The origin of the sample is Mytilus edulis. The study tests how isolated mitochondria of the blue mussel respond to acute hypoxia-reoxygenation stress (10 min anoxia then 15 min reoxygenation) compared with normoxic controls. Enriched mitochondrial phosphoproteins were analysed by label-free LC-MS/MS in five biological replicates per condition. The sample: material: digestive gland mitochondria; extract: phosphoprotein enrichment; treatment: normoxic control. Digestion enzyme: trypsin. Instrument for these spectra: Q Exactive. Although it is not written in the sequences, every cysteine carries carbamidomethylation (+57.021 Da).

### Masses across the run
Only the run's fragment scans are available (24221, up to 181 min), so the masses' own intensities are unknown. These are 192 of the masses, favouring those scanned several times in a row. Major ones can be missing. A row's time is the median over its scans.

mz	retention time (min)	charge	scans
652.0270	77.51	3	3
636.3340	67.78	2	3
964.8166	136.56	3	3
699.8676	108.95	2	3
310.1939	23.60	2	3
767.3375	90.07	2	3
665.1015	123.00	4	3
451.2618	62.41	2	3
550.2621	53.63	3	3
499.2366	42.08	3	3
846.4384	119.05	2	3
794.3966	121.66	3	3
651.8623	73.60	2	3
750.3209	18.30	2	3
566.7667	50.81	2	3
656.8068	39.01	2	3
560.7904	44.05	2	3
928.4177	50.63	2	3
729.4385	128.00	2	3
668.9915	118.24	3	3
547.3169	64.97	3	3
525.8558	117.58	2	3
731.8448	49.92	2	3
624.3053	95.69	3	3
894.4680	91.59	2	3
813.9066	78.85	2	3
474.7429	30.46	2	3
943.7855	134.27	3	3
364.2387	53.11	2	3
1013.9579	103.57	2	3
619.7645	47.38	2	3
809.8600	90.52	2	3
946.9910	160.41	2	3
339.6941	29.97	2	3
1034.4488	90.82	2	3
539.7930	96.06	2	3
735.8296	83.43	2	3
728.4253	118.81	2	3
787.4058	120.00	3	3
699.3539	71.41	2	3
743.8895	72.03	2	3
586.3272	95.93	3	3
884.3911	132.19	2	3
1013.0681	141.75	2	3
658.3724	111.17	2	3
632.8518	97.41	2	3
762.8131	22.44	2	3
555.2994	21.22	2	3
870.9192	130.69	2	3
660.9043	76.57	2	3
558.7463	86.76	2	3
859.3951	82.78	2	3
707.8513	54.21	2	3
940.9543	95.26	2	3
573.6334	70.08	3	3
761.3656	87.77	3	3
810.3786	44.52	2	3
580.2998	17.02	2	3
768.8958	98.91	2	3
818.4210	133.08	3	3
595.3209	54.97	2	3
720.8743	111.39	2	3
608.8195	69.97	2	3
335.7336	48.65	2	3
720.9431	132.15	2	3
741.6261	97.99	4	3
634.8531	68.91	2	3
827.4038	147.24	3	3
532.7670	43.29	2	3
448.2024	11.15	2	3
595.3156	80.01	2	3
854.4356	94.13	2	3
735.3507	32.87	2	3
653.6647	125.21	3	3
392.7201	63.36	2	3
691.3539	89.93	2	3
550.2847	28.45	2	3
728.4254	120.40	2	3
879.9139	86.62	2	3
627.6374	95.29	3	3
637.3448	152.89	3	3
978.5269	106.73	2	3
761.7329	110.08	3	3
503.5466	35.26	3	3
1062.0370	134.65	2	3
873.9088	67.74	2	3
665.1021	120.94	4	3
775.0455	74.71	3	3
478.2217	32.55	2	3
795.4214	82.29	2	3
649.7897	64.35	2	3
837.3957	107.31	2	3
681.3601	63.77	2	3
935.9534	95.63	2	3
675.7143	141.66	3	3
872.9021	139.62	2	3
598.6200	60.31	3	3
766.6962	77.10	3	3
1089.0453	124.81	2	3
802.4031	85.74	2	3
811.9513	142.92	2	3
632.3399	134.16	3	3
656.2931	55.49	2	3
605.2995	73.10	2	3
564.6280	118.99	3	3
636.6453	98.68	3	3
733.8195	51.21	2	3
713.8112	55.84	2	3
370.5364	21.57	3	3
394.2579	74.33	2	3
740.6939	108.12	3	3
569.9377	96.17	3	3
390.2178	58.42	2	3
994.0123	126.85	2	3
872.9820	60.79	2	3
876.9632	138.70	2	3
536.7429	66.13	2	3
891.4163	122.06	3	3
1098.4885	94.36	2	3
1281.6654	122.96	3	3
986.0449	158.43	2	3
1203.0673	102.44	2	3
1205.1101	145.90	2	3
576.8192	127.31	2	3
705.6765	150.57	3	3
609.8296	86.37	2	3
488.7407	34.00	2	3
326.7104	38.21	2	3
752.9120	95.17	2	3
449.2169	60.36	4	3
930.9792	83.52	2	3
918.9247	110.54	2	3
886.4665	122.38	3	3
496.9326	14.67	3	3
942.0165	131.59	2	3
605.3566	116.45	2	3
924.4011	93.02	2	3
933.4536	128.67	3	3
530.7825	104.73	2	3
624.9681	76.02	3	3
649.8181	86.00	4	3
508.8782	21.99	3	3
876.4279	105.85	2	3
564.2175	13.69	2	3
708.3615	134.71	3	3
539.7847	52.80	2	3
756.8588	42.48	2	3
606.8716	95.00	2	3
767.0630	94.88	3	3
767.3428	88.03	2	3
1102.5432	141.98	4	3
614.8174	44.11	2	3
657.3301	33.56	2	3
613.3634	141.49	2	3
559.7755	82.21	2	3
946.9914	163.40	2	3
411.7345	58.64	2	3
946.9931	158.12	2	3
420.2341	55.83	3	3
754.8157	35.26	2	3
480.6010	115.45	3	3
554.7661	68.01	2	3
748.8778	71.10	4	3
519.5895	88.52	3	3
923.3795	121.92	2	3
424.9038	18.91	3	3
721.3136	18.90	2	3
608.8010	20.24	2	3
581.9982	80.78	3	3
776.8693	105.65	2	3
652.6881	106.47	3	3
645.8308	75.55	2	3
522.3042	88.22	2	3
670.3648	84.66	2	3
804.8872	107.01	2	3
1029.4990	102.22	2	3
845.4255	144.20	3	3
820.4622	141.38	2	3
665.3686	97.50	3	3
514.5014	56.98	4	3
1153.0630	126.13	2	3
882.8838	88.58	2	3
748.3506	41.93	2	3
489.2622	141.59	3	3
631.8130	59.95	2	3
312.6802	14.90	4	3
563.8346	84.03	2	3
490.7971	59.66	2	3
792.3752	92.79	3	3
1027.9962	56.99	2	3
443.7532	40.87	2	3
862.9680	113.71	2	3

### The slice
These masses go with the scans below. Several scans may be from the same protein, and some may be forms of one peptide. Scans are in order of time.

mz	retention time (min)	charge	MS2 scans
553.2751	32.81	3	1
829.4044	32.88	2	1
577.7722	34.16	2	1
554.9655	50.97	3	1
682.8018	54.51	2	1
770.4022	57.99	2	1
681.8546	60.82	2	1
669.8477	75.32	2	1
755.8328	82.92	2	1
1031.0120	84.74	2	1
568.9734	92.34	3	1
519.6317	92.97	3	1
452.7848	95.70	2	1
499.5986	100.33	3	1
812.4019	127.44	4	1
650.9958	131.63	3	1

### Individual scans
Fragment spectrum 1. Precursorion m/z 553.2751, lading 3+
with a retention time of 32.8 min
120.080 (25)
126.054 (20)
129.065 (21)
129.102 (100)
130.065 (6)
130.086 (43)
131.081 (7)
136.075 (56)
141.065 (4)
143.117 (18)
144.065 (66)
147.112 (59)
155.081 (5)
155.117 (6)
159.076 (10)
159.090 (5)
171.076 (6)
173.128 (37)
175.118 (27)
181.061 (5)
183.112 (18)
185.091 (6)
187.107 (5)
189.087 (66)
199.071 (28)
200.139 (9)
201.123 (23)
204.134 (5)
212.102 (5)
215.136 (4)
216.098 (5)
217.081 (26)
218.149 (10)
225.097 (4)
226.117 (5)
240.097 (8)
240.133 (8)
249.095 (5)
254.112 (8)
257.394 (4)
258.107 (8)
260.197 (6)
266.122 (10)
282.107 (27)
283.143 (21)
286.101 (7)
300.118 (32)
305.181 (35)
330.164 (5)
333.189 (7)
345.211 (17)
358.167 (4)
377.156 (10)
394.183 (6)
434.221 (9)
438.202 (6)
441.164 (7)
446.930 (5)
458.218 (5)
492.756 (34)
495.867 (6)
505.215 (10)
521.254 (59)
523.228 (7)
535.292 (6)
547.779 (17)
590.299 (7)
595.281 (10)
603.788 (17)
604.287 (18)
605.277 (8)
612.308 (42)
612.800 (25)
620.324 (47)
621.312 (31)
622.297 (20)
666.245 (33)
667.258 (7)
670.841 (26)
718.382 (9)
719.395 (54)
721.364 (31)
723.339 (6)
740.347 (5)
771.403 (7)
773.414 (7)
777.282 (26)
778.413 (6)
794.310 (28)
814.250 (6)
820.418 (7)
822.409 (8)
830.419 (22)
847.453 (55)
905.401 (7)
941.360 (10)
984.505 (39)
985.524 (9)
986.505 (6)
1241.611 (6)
Interpreted peaks: {"y1-H2O": 129.10, "y1-NH3": 130.09, "int(SA-CO)": 131.08, "int(SA-H2O)": 141.07, "y1": 147.11, "int(SA)": 159.08, "int(VS)": 187.11, "a2": 189.09, "b2-H2O": 199.07, "y2-H2O": 200.14, "y2-NH3": 201.12, "b2": 217.08, "y2": 218.15, "int(EQ-H2O)": 240.10, "int(EQ)": 258.11, "int(QH)": 266.12, "b3-H2O": 300.12, "y3": 305.18, "int(TVE)": 330.16, "int(QHQ)": 394.18, "y4": 434.22, "y9^2+": 492.76, "y5": 521.25, "int(EQHQ)": 523.23, "y10-H2O^2+": 547.78, "b11-H2O^2+": 603.79, "b11-NH3^2+": 604.29, "y11-H2O^2+": 612.31, "b11^2+": 612.80, "y6": 620.32, "y11^2+": 621.31, "y12^2+": 670.84, "y7": 719.40, "y13^2+": 721.36, "y8-NH3": 830.42, "y8": 847.45, "y9": 984.51, "y11": 1241.61}
Proposed sequence: DTTVEQHQVVSESAK
Confidence: 99%
Next best: none
Protein: RP-S2 (MEDL_49016, A0A8S3TYX1)

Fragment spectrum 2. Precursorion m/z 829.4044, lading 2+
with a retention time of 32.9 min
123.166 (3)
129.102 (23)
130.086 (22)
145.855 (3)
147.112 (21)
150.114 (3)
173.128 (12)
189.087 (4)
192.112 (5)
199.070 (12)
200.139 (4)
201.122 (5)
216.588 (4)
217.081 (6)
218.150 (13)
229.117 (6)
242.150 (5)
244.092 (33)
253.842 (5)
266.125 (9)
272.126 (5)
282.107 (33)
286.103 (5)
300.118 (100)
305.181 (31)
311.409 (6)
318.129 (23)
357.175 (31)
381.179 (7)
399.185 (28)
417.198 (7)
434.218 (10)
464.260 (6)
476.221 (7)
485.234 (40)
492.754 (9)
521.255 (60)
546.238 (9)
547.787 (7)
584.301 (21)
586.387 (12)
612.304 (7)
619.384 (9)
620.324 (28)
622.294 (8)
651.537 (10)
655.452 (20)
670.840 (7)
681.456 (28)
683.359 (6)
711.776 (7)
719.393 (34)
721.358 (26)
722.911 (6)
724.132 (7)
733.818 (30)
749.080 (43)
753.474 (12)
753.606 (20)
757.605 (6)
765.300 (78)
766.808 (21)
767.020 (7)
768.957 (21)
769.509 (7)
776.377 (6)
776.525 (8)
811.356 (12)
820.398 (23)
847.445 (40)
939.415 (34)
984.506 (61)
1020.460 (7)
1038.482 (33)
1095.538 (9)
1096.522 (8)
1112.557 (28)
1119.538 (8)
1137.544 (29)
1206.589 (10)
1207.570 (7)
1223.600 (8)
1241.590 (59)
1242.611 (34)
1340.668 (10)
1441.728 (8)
Same neutral mass as scan 1, at another charge and at about the same time. Shared peaks include scan 1's y6, y7, y8, y9, y9^2+, y11, y12^2+ and y13^2+.
Interpreted peaks: {"y1-H2O": 129.10, "y1-NH3": 130.09, "y1": 147.11, "a2": 189.09, "b2-H2O": 199.07, "y2-H2O": 200.14, "y2-NH3": 201.12, "b2": 217.08, "y2": 218.15, "int(VE)": 229.12, "int(QH)": 266.13, "b3-H2O": 300.12, "y3": 305.18, "b3": 318.13, "int(VEQ)": 357.18, "b4-H2O": 399.19, "b4": 417.20, "y4": 434.22, "int(HQVV)": 464.26, "y9^2+": 492.75, "y5": 521.26, "b5": 546.24, "y10-H2O^2+": 547.79, "y11-H2O^2+": 612.30, "y6": 620.32, "y12^2+": 670.84, "y7": 719.39, "y13^2+": 721.36, "b7": 811.36, "prec-H2O^2+": 820.40, "y8": 847.45, "b8": 939.42, "y9": 984.51, "b9-H2O": 1020.46, "b9": 1038.48, "y10-NH3": 1095.54, "y10": 1112.56, "b10-H2O": 1119.54, "b10": 1137.54, "b11-H2O": 1206.59, "b11-NH3": 1207.57, "y11-H2O": 1223.60, "y11": 1241.59, "y12": 1340.67, "y13": 1441.73}
Proposed sequence: DTTVEQHQVVSESAK
Confidence: 99%
Next best: none
Protein: RP-S2 (MEDL_49016, A0A8S3TYX1)

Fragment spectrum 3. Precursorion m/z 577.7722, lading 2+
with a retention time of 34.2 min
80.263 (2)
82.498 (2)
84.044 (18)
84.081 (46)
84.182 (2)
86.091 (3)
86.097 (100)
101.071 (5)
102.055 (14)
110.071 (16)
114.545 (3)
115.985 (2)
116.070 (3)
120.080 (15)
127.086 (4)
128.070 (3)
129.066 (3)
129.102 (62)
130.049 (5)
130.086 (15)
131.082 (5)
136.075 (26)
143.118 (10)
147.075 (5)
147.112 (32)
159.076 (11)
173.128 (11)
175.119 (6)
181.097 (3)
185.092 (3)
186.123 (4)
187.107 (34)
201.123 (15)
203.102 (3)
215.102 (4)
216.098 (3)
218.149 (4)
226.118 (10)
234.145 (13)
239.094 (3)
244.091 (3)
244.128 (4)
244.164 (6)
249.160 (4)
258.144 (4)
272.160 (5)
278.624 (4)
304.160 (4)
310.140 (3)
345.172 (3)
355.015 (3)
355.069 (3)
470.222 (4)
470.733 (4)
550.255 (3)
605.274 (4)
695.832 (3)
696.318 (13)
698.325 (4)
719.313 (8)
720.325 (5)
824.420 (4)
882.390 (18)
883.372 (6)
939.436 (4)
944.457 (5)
Interpreted peaks: nothing assigned
Proposed sequence: none found

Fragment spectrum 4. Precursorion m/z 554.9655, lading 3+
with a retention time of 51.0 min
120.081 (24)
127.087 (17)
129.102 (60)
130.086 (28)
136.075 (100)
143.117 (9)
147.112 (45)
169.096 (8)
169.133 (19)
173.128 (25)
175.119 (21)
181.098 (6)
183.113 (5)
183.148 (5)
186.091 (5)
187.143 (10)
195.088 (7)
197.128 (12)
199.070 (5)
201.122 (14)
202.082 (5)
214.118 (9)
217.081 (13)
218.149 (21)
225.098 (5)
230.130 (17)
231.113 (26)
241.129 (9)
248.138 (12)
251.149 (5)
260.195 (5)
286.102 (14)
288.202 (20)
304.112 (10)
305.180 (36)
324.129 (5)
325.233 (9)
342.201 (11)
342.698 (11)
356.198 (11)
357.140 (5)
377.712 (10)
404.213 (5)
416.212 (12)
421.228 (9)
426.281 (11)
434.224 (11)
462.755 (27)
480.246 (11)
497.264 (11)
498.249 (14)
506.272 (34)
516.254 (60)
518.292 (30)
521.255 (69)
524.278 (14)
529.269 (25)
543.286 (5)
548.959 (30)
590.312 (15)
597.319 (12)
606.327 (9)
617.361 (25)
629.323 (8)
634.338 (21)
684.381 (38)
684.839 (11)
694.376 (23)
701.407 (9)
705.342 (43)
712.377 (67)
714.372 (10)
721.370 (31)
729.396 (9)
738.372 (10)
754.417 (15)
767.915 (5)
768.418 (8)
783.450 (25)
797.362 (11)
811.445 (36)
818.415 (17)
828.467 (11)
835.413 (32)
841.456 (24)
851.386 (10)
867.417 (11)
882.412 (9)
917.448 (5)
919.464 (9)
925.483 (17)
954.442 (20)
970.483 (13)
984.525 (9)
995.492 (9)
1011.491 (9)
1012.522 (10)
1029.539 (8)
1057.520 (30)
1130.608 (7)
Interpreted peaks: {"Imm-F": 120.08, "y1-H2O": 129.10, "y1-NH3": 130.09, "y1": 147.11, "int(PV-CO)": 169.13, "int(PV)": 197.13, "int(SE-H2O)": 199.07, "y2-NH3": 201.12, "int(NS)": 202.08, "int(VN)": 214.12, "int(SE)": 217.08, "y2": 218.15, "a2": 248.14, "int(SES-H2O)": 286.10, "int(SES)": 304.11, "y3": 305.18, "b6-H2O^2+": 356.20, "y4-H2O": 416.21, "y4": 434.22, "b8-H2O^2+": 462.76, "b9-H2O^2+": 506.27, "b4-NH3": 516.25, "y5": 521.26, "prec-H2O^3+": 548.96, "b11-H2O^2+": 606.33, "y6": 634.34, "y13^2+": 694.38, "a6": 701.41, "b6-NH3": 712.38, "b13-H2O^2+": 714.37, "y7": 721.37, "b6": 729.40, "y14^2+": 767.92, "y14^2+ M+1": 768.42, "b7-NH3": 811.45, "b7": 828.47, "y8": 835.41, "y9-NH3": 917.45, "b8-NH3": 925.48, "b9-NH3": 1012.52, "b9": 1029.54, "y11": 1130.61}
Proposed sequence: QFTRPVVNSLSESAK
Confidence: 99%
Next best: none
Protein: OPA3 (MEDL_53093, A0A8S3UA12)

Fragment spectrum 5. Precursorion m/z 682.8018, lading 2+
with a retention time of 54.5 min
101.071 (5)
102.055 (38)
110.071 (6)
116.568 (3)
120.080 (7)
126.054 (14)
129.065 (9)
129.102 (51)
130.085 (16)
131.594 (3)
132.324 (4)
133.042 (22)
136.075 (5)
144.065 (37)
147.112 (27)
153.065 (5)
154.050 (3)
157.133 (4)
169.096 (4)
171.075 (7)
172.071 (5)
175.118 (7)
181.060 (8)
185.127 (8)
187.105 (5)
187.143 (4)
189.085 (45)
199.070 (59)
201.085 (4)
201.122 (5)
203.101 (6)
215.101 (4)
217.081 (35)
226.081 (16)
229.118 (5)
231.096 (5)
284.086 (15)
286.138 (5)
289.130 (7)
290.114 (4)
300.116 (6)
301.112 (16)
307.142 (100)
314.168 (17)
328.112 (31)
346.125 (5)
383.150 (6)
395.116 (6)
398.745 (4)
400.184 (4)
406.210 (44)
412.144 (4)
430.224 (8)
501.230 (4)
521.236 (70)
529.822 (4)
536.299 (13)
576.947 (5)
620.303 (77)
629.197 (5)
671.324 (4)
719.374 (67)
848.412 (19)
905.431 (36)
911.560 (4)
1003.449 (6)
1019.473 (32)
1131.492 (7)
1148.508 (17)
Interpreted peaks: {"Imm-E": 102.06, "y1-H2O": 129.10, "y1-NH3": 130.09, "Imm-C(cam)": 133.04, "y1": 147.11, "int(NG)": 172.07, "int(VD-CO)": 187.11, "a2": 189.09, "b2-H2O": 199.07, "int(EV-CO)": 201.12, "int(TE-CO)": 203.10, "int(VD)": 215.10, "b2": 217.08, "int(EV)": 229.12, "int(TE)": 231.10, "int(GEV)": 286.14, "y2-H2O": 289.13, "y2-NH3": 290.11, "int(ENG)": 301.11, "y2": 307.14, "int(VVD)": 314.17, "b3-H2O": 328.11, "b3": 346.13, "y3": 406.21, "y4": 521.24, "y5": 620.30, "b6-NH3": 629.20, "y6": 719.37, "y7": 848.41, "y8": 905.43, "y9": 1019.47, "y10-NH3": 1131.49, "y10": 1148.51}
Proposed sequence: DTENGEVVDVCK
Confidence: 99%
Next best: none
Protein: a variant or close relative of CYP3A (MEDL_13634, A0A8S3QVL4)

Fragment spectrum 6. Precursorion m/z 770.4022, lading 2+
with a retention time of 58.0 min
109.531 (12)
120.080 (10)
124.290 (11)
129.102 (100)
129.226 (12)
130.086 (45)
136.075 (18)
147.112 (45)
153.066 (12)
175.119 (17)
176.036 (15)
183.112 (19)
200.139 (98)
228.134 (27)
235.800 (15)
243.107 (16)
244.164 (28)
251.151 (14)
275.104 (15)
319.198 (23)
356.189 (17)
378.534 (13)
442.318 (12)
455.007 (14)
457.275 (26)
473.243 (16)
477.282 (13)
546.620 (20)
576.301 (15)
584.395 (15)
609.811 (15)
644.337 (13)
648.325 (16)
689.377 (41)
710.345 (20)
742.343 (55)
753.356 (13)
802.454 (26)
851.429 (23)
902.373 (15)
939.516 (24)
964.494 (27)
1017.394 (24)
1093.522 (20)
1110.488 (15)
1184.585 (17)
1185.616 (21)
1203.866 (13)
Interpreted peaks: {"y1-H2O": 129.10, "y1-NH3": 130.09, "y1": 147.11, "a2": 200.14, "b2": 228.13, "y3": 319.20, "b3": 356.19, "y5": 576.30, "y11-NH3^2+": 648.33, "y6": 689.38, "y7": 802.45, "b7": 851.43, "y8": 939.52, "b8": 964.49, "b9": 1093.52, "y10": 1184.59}
Proposed sequence: NLQNMHLIEQTAK
Confidence: 99%
Next best: none
Protein: RP-S2 (MEDL_49016, A0A8S3TYX1)

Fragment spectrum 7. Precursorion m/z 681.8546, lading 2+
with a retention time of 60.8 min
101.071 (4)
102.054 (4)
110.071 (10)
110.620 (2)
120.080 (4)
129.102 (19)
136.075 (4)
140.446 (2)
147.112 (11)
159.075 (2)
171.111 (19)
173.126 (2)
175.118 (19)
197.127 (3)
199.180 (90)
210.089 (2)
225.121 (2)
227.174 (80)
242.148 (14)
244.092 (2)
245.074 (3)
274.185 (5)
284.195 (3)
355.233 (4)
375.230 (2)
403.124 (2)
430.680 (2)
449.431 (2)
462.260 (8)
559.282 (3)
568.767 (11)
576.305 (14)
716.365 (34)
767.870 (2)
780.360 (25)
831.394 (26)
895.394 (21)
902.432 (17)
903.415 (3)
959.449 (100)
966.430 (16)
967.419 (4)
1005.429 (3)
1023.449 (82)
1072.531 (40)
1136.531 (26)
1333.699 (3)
Interpreted peaks: {"int(IG)": 171.11, "y1": 175.12, "a2": 199.18, "b2": 227.17, "int(IGA)": 242.15, "int(GAD)": 244.09, "y2": 274.19, "int(LIG)": 284.20, "int(LIGA)": 355.23, "y3": 375.23, "y4": 462.26, "y5-NH3": 559.28, "y11^2+": 568.77, "y5": 576.31, "y7-CH4SO": 716.37, "y7": 780.36, "y8-CH4SO": 831.39, "y8": 895.39, "y9-CH4SO": 902.43, "y10-CH4SO": 959.45, "y9": 966.43, "y10-H2O": 1005.43, "y10": 1023.45, "y11-CH4SO": 1072.53, "y11": 1136.53}
Proposed sequence: LLIGADGM(ox)NSTVR
Confidence: 99%
Next best: none
Protein: Ubiquinone biosynthesis monooxygenase COQ6, mitochondrial (MEDL_843, A0A8S3PNP3)

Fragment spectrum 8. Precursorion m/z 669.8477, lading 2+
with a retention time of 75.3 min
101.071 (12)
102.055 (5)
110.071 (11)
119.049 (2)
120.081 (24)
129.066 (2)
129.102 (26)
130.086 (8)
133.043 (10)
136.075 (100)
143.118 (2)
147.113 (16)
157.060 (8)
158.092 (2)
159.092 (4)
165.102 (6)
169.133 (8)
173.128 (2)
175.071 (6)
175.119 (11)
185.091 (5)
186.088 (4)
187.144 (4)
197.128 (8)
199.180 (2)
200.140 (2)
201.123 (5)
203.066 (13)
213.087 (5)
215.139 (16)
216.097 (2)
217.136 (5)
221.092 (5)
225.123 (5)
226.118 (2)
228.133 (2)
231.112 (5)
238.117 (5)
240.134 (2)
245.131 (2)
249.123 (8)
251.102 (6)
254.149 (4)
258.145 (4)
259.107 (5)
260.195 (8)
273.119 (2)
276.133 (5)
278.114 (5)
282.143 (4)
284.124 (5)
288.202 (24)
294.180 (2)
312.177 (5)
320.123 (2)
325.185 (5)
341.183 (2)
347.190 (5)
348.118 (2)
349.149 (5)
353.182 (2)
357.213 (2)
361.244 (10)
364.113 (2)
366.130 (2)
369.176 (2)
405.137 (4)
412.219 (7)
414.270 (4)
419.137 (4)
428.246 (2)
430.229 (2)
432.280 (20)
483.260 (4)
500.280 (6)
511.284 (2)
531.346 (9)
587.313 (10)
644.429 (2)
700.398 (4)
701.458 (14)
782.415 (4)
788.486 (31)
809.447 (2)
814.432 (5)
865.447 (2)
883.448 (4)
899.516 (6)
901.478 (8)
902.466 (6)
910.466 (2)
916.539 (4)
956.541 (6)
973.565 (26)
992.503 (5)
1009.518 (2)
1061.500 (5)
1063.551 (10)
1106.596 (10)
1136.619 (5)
Interpreted peaks: {"Imm-Q": 101.07, "y1-H2O": 129.10, "y1-NH3": 130.09, "Imm-Y": 136.08, "y1": 147.11, "int(GQ-CO)": 158.09, "a2": 175.07, "int(GQ)": 186.09, "int(TL-CO)": 187.14, "int(TL-H2O)": 197.13, "b2": 203.07, "int(TL)": 215.14, "int(QS)": 216.10, "int(YG)": 221.09, "int(SGL-H2O)": 240.13, "int(SGL)": 258.15, "y2": 260.20, "int(GQS)": 273.12, "b3-H2O": 348.12, "int(YGQ)": 349.15, "int(SGLV)": 357.21, "y3": 361.24, "b3": 366.13, "b4-H2O": 405.14, "y4-H2O": 414.27, "y4": 432.28, "y5": 531.35, "y6": 644.43, "y7": 701.46, "y8": 788.49, "y9-NH3": 899.52, "y9": 916.54, "y10-NH3": 956.54, "y10": 973.57, "b11-H2O": 1061.50, "y11": 1136.62}
Proposed sequence: SDYGQSGLVATLK
Confidence: 99%
Next best: none
Protein: Ubiquinone biosynthesis monooxygenase COQ6, mitochondrial (MEDL_843, A0A8S3PNP3)

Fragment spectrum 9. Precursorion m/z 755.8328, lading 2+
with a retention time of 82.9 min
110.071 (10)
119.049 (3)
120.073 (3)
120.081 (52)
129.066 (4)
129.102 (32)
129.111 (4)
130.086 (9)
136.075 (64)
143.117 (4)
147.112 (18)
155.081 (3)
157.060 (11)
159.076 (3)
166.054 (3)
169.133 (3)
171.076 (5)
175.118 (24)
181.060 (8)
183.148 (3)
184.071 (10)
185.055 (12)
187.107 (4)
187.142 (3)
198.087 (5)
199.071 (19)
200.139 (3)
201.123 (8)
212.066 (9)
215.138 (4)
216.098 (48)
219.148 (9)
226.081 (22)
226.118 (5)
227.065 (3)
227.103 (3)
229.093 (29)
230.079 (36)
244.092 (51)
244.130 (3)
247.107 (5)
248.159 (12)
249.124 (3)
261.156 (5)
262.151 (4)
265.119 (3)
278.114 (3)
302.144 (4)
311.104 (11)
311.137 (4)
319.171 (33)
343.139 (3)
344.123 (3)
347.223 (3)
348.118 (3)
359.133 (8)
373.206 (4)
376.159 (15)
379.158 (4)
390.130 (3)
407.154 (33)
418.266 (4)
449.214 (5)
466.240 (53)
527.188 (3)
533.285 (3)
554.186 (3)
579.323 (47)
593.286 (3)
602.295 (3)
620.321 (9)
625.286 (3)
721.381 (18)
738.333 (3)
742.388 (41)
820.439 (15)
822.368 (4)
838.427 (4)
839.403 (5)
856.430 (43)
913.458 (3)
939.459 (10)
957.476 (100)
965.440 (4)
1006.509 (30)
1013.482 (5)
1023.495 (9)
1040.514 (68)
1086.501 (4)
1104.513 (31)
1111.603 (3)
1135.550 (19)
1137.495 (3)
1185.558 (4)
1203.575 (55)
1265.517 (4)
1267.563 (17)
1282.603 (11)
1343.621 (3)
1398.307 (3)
Interpreted peaks: {"Imm-F": 120.08, "Imm-Y": 136.08, "y1": 175.12, "a2": 216.10, "b2-H2O": 226.08, "b2-NH3": 227.07, "b2": 244.09, "y2": 262.15, "int(NY)": 278.11, "y3-NH3": 302.14, "int(YM(ox))": 311.10, "y3": 319.17, "a3": 379.16, "b3-NH3": 390.13, "b3": 407.15, "y4-NH3": 449.21, "y4": 466.24, "b4": 554.19, "y5": 579.32, "y10-H2O^2+": 625.29, "y6": 742.39, "y7-NH3": 839.40, "y7": 856.43, "y8-H2O": 939.46, "y8": 957.48, "y9-CH4SO": 1040.51, "y9-H2O": 1086.50, "y9": 1104.51, "y10-CH4SO": 1203.58, "y10": 1267.56}
Proposed sequence: NEYM(ox)TNYLFGSR
Confidence: 99%
Next best: none
Protein: RP-S2 (MEDL_49016, A0A8S3TYX1)

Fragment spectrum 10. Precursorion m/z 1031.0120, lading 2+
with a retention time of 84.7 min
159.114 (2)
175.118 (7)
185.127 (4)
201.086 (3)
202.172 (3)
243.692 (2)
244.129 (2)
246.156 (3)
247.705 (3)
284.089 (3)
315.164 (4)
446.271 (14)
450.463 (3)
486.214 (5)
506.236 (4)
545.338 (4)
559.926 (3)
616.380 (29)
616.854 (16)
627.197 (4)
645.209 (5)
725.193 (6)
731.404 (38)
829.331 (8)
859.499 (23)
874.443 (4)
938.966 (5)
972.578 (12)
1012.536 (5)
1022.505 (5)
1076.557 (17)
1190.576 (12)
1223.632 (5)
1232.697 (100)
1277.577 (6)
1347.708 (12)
Interpreted peaks: {"y1": 175.12, "b2": 185.13, "int(AE)": 201.09, "int(KD)": 244.13, "y2": 246.16, "int(KDA)": 315.16, "y4": 446.27, "b5": 486.21, "y5": 545.34, "y6": 616.38, "y11^2+": 616.85, "y7": 731.40, "b8": 829.33, "y8": 859.50, "y16^2+": 874.44, "y17^2+": 938.97, "y9": 972.58, "prec-NH3^2+": 1022.51, "y11": 1232.70, "y12": 1347.71}
Proposed sequence: LAEGDNNDPYLKDAVSIAR
Confidence: 99%
Next best: none
Protein: CYP3A (MEDL_13634, A0A8S3QVL4)

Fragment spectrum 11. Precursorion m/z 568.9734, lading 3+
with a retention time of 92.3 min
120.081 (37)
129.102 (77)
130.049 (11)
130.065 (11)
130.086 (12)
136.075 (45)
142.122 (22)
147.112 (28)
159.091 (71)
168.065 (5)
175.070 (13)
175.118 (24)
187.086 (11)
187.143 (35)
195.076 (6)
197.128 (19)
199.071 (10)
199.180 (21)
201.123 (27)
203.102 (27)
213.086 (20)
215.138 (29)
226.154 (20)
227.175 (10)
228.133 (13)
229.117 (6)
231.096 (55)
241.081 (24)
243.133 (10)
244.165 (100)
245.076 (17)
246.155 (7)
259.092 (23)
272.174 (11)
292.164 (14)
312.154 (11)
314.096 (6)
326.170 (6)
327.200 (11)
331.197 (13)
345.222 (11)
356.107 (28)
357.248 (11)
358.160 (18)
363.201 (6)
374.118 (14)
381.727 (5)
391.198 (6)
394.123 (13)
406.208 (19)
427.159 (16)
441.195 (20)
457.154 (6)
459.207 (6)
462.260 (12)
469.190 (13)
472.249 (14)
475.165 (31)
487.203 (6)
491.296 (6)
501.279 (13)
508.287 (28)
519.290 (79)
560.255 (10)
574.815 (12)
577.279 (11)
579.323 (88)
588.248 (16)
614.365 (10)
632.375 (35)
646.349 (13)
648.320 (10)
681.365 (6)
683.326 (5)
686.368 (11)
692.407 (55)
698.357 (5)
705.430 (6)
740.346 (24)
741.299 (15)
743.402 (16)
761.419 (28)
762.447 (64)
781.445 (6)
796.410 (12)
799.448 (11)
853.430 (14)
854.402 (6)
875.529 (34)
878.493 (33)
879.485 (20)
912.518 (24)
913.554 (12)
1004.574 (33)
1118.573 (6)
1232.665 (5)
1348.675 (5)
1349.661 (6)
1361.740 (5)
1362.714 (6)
Interpreted peaks: {"y1-H2O": 129.10, "y1-NH3": 130.09, "Imm-Y": 136.08, "y1": 147.11, "a2": 187.14, "b2-H2O": 197.13, "b2": 215.14, "y2-H2O": 226.15, "int(IGG)": 228.13, "y2": 244.17, "b3-H2O": 326.17, "int(EED-H2O)": 356.11, "y3": 357.25, "int(EDI)": 358.16, "int(EED)": 374.12, "y7^2+": 381.73, "int(IGGY)": 391.20, "int(GGYK)": 406.21, "int(TEED)": 475.17, "int(EEDI)": 487.20, "a5": 560.26, "b5": 588.25, "y12^2+": 681.37, "b6-H2O": 683.33, "y6": 705.43, "y7": 762.45, "y14^2+": 796.41, "y8": 875.53, "y9": 1004.57}
Proposed sequence: ITEEDIEIGGYKIPK
Confidence: 99%
Next best: none
Protein: CYP3A (MEDL_13634, A0A8S3QVL4)

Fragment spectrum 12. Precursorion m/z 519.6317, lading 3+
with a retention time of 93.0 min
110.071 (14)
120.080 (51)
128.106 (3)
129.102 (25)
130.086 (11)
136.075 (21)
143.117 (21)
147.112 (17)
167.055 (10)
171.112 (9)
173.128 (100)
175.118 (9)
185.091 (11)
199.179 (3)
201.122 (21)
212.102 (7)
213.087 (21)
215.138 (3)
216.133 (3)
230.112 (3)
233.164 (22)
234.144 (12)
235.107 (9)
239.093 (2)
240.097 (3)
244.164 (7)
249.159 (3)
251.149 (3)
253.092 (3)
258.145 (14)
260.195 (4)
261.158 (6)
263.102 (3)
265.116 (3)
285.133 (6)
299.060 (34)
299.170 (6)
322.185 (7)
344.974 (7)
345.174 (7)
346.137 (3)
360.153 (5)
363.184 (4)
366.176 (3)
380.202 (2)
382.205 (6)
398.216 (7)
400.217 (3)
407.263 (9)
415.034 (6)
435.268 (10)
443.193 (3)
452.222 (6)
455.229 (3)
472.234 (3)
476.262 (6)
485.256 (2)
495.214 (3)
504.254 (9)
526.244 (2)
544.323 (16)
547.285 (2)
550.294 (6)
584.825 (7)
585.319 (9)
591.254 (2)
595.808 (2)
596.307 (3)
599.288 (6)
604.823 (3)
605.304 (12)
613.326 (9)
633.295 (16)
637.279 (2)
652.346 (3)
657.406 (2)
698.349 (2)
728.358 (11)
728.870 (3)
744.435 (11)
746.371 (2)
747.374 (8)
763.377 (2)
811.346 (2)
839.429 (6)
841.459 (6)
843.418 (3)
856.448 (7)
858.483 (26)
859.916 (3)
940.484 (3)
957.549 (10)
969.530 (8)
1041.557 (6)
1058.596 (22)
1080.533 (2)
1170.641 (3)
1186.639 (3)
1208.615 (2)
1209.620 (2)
Interpreted peaks: {"Imm-H": 110.07, "Imm-F": 120.08, "y1-H2O": 129.10, "y1-NH3": 130.09, "int(LG-CO)": 143.12, "y1": 147.11, "int(LG)": 171.11, "a2": 173.13, "b2": 201.12, "int(QT-H2O)": 212.10, "int(QT)": 230.11, "int(FL-CO)": 233.16, "int(LH)": 251.15, "b3": 258.15, "y2": 260.20, "int(FL)": 261.16, "int(HF)": 285.13, "int(GLQ)": 299.17, "int(LHF)": 398.22, "int(GLQT)": 400.22, "y3": 407.26, "int(NSLH)": 452.22, "y4": 544.32, "y10-H2O^2+": 584.83, "y10-NH3^2+": 585.32, "y5": 657.41, "y6": 744.44, "y7-NH3": 841.46, "y7": 858.48, "y8": 957.55, "y9": 1058.60}
Proposed sequence: SLGLQTVNSLHFLK
Confidence: 99%
Next best: none
Protein: Ubiquinone biosynthesis monooxygenase COQ6, mitochondrial (MEDL_843, A0A8S3PNP3)

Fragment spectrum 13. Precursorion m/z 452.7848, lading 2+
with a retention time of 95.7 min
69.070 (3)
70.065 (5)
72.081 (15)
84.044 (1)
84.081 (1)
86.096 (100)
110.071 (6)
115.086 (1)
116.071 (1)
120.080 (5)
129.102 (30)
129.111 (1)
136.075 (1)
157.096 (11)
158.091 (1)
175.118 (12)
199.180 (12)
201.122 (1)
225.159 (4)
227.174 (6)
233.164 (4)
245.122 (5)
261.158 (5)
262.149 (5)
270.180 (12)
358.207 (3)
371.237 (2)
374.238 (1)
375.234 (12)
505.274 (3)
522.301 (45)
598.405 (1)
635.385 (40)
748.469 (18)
Interpreted peaks: {"Imm-V": 72.08, "Imm-L/I": 86.10, "Imm-F": 120.08, "a2": 129.10, "Imm-R": 129.11, "b2": 157.10, "y1-NH3": 158.09, "y1": 175.12, "int(IL-CO)": 199.18, "int(LS)": 201.12, "int(IL)": 227.17, "int(LF-CO)": 233.16, "y2-NH3": 245.12, "int(LF)": 261.16, "y2": 262.15, "b3": 270.18, "y3-NH3": 358.21, "y3": 375.23, "y4-NH3": 505.27, "y4": 522.30, "y5": 635.39, "y6": 748.47}
Proposed sequence: GVILFLSR
Confidence: 98%
Next best: none
Protein: RP-S2 (MEDL_49016, A0A8S3TYX1)

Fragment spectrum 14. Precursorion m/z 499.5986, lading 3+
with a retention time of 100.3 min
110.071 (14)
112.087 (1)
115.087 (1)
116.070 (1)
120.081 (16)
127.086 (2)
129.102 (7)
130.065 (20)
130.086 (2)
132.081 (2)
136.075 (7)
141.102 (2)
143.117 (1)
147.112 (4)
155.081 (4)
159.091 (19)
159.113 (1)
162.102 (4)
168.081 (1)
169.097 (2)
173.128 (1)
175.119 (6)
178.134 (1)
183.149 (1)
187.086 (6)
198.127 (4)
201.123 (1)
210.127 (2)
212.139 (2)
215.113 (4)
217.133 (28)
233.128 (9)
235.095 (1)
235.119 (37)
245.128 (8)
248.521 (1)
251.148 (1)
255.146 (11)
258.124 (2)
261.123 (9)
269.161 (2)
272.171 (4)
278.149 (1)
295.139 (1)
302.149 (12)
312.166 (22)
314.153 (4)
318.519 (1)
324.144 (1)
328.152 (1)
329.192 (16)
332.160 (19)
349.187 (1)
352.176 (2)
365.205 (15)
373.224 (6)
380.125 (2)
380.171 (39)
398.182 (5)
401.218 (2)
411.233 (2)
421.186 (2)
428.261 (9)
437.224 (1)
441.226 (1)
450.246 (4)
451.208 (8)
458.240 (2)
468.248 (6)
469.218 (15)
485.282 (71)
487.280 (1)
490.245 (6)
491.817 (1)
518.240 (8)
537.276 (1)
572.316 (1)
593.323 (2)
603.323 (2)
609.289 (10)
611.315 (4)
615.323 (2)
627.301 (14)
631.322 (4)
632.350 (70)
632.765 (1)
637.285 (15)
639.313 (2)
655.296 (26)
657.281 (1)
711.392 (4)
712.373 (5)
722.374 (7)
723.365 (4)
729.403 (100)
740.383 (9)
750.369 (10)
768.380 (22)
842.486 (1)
Interpreted peaks: {"Imm-H": 110.07, "Imm-R-NH3": 112.09, "Imm-F": 120.08, "int(GP-CO)": 127.09, "Imm-Y": 136.08, "int(GP)": 155.08, "Imm-W": 159.09, "y1": 175.12, "int(PF-CO)": 217.13, "int(PY-CO)": 233.13, "b2": 235.12, "int(PF)": 245.13, "y2-NH3": 255.15, "int(AW)": 258.12, "int(PY)": 261.12, "y2": 272.17, "int(PFG)": 302.15, "y3-NH3": 312.17, "b5^2+": 328.15, "y3": 329.19, "int(PYA)": 332.16, "y7^2+": 365.21, "b3-H2O": 380.17, "b3": 398.18, "int(PFGV)": 401.22, "y4-NH3": 411.23, "int(YAW)": 421.19, "y4": 428.26, "a4": 441.23, "b4-H2O": 451.21, "int(PFGVG)": 458.24, "b4": 469.22, "y5": 485.28, "int(PYAW)": 518.24, "y6-NH3": 615.32, "a5": 627.30, "int(PYAWL)": 631.32, "y6": 632.35, "b5-H2O": 637.29, "b5": 655.30, "y7-NH3": 712.37, "y7": 729.40, "a6": 740.38, "b6-H2O": 750.37, "b6": 768.38, "y8": 842.49}
Proposed sequence: HPYAWLPFGVGPR
Confidence: 99%
Next best: none
Protein: CYP3A (MEDL_13634, A0A8S3QVL4)

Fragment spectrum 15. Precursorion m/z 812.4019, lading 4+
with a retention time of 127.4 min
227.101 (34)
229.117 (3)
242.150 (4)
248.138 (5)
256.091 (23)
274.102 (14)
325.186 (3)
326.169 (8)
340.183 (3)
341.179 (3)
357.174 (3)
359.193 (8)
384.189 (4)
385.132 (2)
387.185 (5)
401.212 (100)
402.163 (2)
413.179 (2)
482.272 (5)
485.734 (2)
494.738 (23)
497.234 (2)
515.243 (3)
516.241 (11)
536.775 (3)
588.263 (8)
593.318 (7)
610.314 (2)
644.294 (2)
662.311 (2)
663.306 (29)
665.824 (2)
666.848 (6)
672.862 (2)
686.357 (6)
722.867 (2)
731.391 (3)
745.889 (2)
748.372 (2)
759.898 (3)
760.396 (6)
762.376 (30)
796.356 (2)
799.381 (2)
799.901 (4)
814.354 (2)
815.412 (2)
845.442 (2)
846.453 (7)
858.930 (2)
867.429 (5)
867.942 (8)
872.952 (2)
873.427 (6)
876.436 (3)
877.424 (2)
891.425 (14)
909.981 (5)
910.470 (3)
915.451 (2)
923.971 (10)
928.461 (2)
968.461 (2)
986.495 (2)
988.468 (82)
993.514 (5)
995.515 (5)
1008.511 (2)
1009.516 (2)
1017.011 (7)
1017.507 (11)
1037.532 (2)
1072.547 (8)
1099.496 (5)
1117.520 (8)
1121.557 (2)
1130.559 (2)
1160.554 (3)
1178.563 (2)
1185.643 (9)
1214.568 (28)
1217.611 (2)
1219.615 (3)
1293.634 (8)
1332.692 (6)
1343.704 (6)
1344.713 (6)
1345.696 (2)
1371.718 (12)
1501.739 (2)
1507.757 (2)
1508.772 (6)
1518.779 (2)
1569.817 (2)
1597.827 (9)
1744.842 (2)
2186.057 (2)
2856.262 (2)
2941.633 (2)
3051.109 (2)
Interpreted peaks: {"int(PE)": 227.10, "int(DI)": 229.12, "int(IQ)": 242.15, "b3-H2O": 256.09, "b3": 274.10, "int(PVGA)": 325.19, "int(PEV)": 326.17, "int(PEL)": 340.18, "int(DIQ)": 357.17, "a4": 359.19, "y3-NH3": 384.19, "b4": 387.19, "y3": 401.21, "int(WPE)": 413.18, "y8-H2O^2+": 485.73, "y8^2+": 494.74, "b5-H2O": 497.23, "b5": 515.24, "y4": 516.24, "int(PEVFD)": 588.26, "b6-H2O": 644.29, "b6": 662.31, "y5": 663.31, "y6": 762.38, "b16^2+": 867.43, "y7": 891.43, "b9": 915.45, "b17^2+": 923.97, "b10": 986.50, "y8": 988.47, "b18^2+": 1017.01, "b18^2+ M+1": 1017.51, "y9-H2O": 1099.50, "y9": 1117.52, "y10": 1214.57, "b12-NH3": 1219.62, "b14": 1507.76}
Proposed sequence: GTDIQFPVGAIHRDPELWPEPEVFDPER
Confidence: 99%
Next best: none
Protein: CYP3A (MEDL_13634, A0A8S3QVL4)

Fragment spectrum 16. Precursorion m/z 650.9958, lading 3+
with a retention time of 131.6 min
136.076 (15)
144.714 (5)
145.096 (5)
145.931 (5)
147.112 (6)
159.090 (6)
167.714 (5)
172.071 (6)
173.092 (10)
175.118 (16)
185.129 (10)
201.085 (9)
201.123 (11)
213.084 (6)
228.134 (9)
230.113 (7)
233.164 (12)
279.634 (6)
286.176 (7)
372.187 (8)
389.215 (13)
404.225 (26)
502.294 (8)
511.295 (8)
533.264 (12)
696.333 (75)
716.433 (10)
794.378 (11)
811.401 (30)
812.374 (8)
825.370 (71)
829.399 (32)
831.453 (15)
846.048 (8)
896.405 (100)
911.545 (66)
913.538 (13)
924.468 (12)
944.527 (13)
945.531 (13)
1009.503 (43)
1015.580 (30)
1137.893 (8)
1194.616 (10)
Interpreted peaks: {"Imm-Y": 136.08, "b2": 172.07, "int(AE-CO)": 173.09, "y1": 175.12, "int(LA)": 185.13, "int(AE)": 201.09, "int(SL)": 201.12, "int(TQ)": 230.11, "y3": 404.23, "y4": 533.26, "y5": 696.33, "b9-H2O": 811.40, "b9-NH3": 812.37, "y6": 825.37, "b9": 829.40, "y7": 896.41, "b10-H2O": 924.47, "y8": 1009.50}
Proposed sequence: NGTDLGSLALLAEYETQR
Confidence: 99%
Next best: none
Protein: Ubiquinone biosynthesis monooxygenase COQ6, mitochondrial (MEDL_843, A0A8S3PNP3)

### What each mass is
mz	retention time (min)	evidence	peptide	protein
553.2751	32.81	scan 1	DTTVEQHQVVSESAK	RP-S2 (A0A8S3TYX1)
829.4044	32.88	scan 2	DTTVEQHQVVSESAK	RP-S2 (A0A8S3TYX1)
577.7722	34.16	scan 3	no label	-
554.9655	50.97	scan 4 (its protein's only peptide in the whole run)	QFTRPVVNSLSESAK	OPA3 (A0A8S3UA12) (rests on one peptide)
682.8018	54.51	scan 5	DTENGEVVDVCK	a variant or close relative of CYP3A (A0A8S3QVL4)
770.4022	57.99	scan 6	NLQNMHLIEQTAK	RP-S2 (A0A8S3TYX1)
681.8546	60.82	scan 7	LLIGADGM(ox)NSTVR	Ubiquinone biosynthesis monooxygenase COQ6, mitochondrial (A0A8S3PNP3)
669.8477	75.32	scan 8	SDYGQSGLVATLK	Ubiquinone biosynthesis monooxygenase COQ6, mitochondrial (A0A8S3PNP3)
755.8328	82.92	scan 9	NEYM(ox)TNYLFGSR	RP-S2 (A0A8S3TYX1)
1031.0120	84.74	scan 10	LAEGDNNDPYLKDAVSIAR	CYP3A (A0A8S3QVL4)
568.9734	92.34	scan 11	ITEEDIEIGGYKIPK	CYP3A (A0A8S3QVL4)
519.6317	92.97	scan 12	SLGLQTVNSLHFLK	Ubiquinone biosynthesis monooxygenase COQ6, mitochondrial (A0A8S3PNP3)
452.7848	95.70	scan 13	GVILFLSR	RP-S2 (A0A8S3TYX1)
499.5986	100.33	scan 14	HPYAWLPFGVGPR	CYP3A (A0A8S3QVL4)
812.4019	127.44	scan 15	GTDIQFPVGAIHRDPELWPEPEVFDPER	CYP3A (A0A8S3QVL4)
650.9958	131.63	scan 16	NGTDLGSLALLAEYETQR	Ubiquinone biosynthesis monooxygenase COQ6, mitochondrial (A0A8S3PNP3)

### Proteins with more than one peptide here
- Scans 1, 2, 6, 9 and 13: 4 peptides of RP-S2 (MEDL_49016, A0A8S3TYX1). These scans cover residues 111-122, 152-172 and 212-226 of its 251 residues.
- Scans 5, 10, 11, 14 and 15: 5 peptides of CYP3A (MEDL_13634, A0A8S3QVL4) or of its close relatives.
- Scans 7, 8, 12 and 16: 4 peptides of Ubiquinone biosynthesis monooxygenase COQ6, mitochondrial (MEDL_843, A0A8S3PNP3). These scans cover residues 209-221, 231-243, 406-423 and 453-466 of its 475 residues.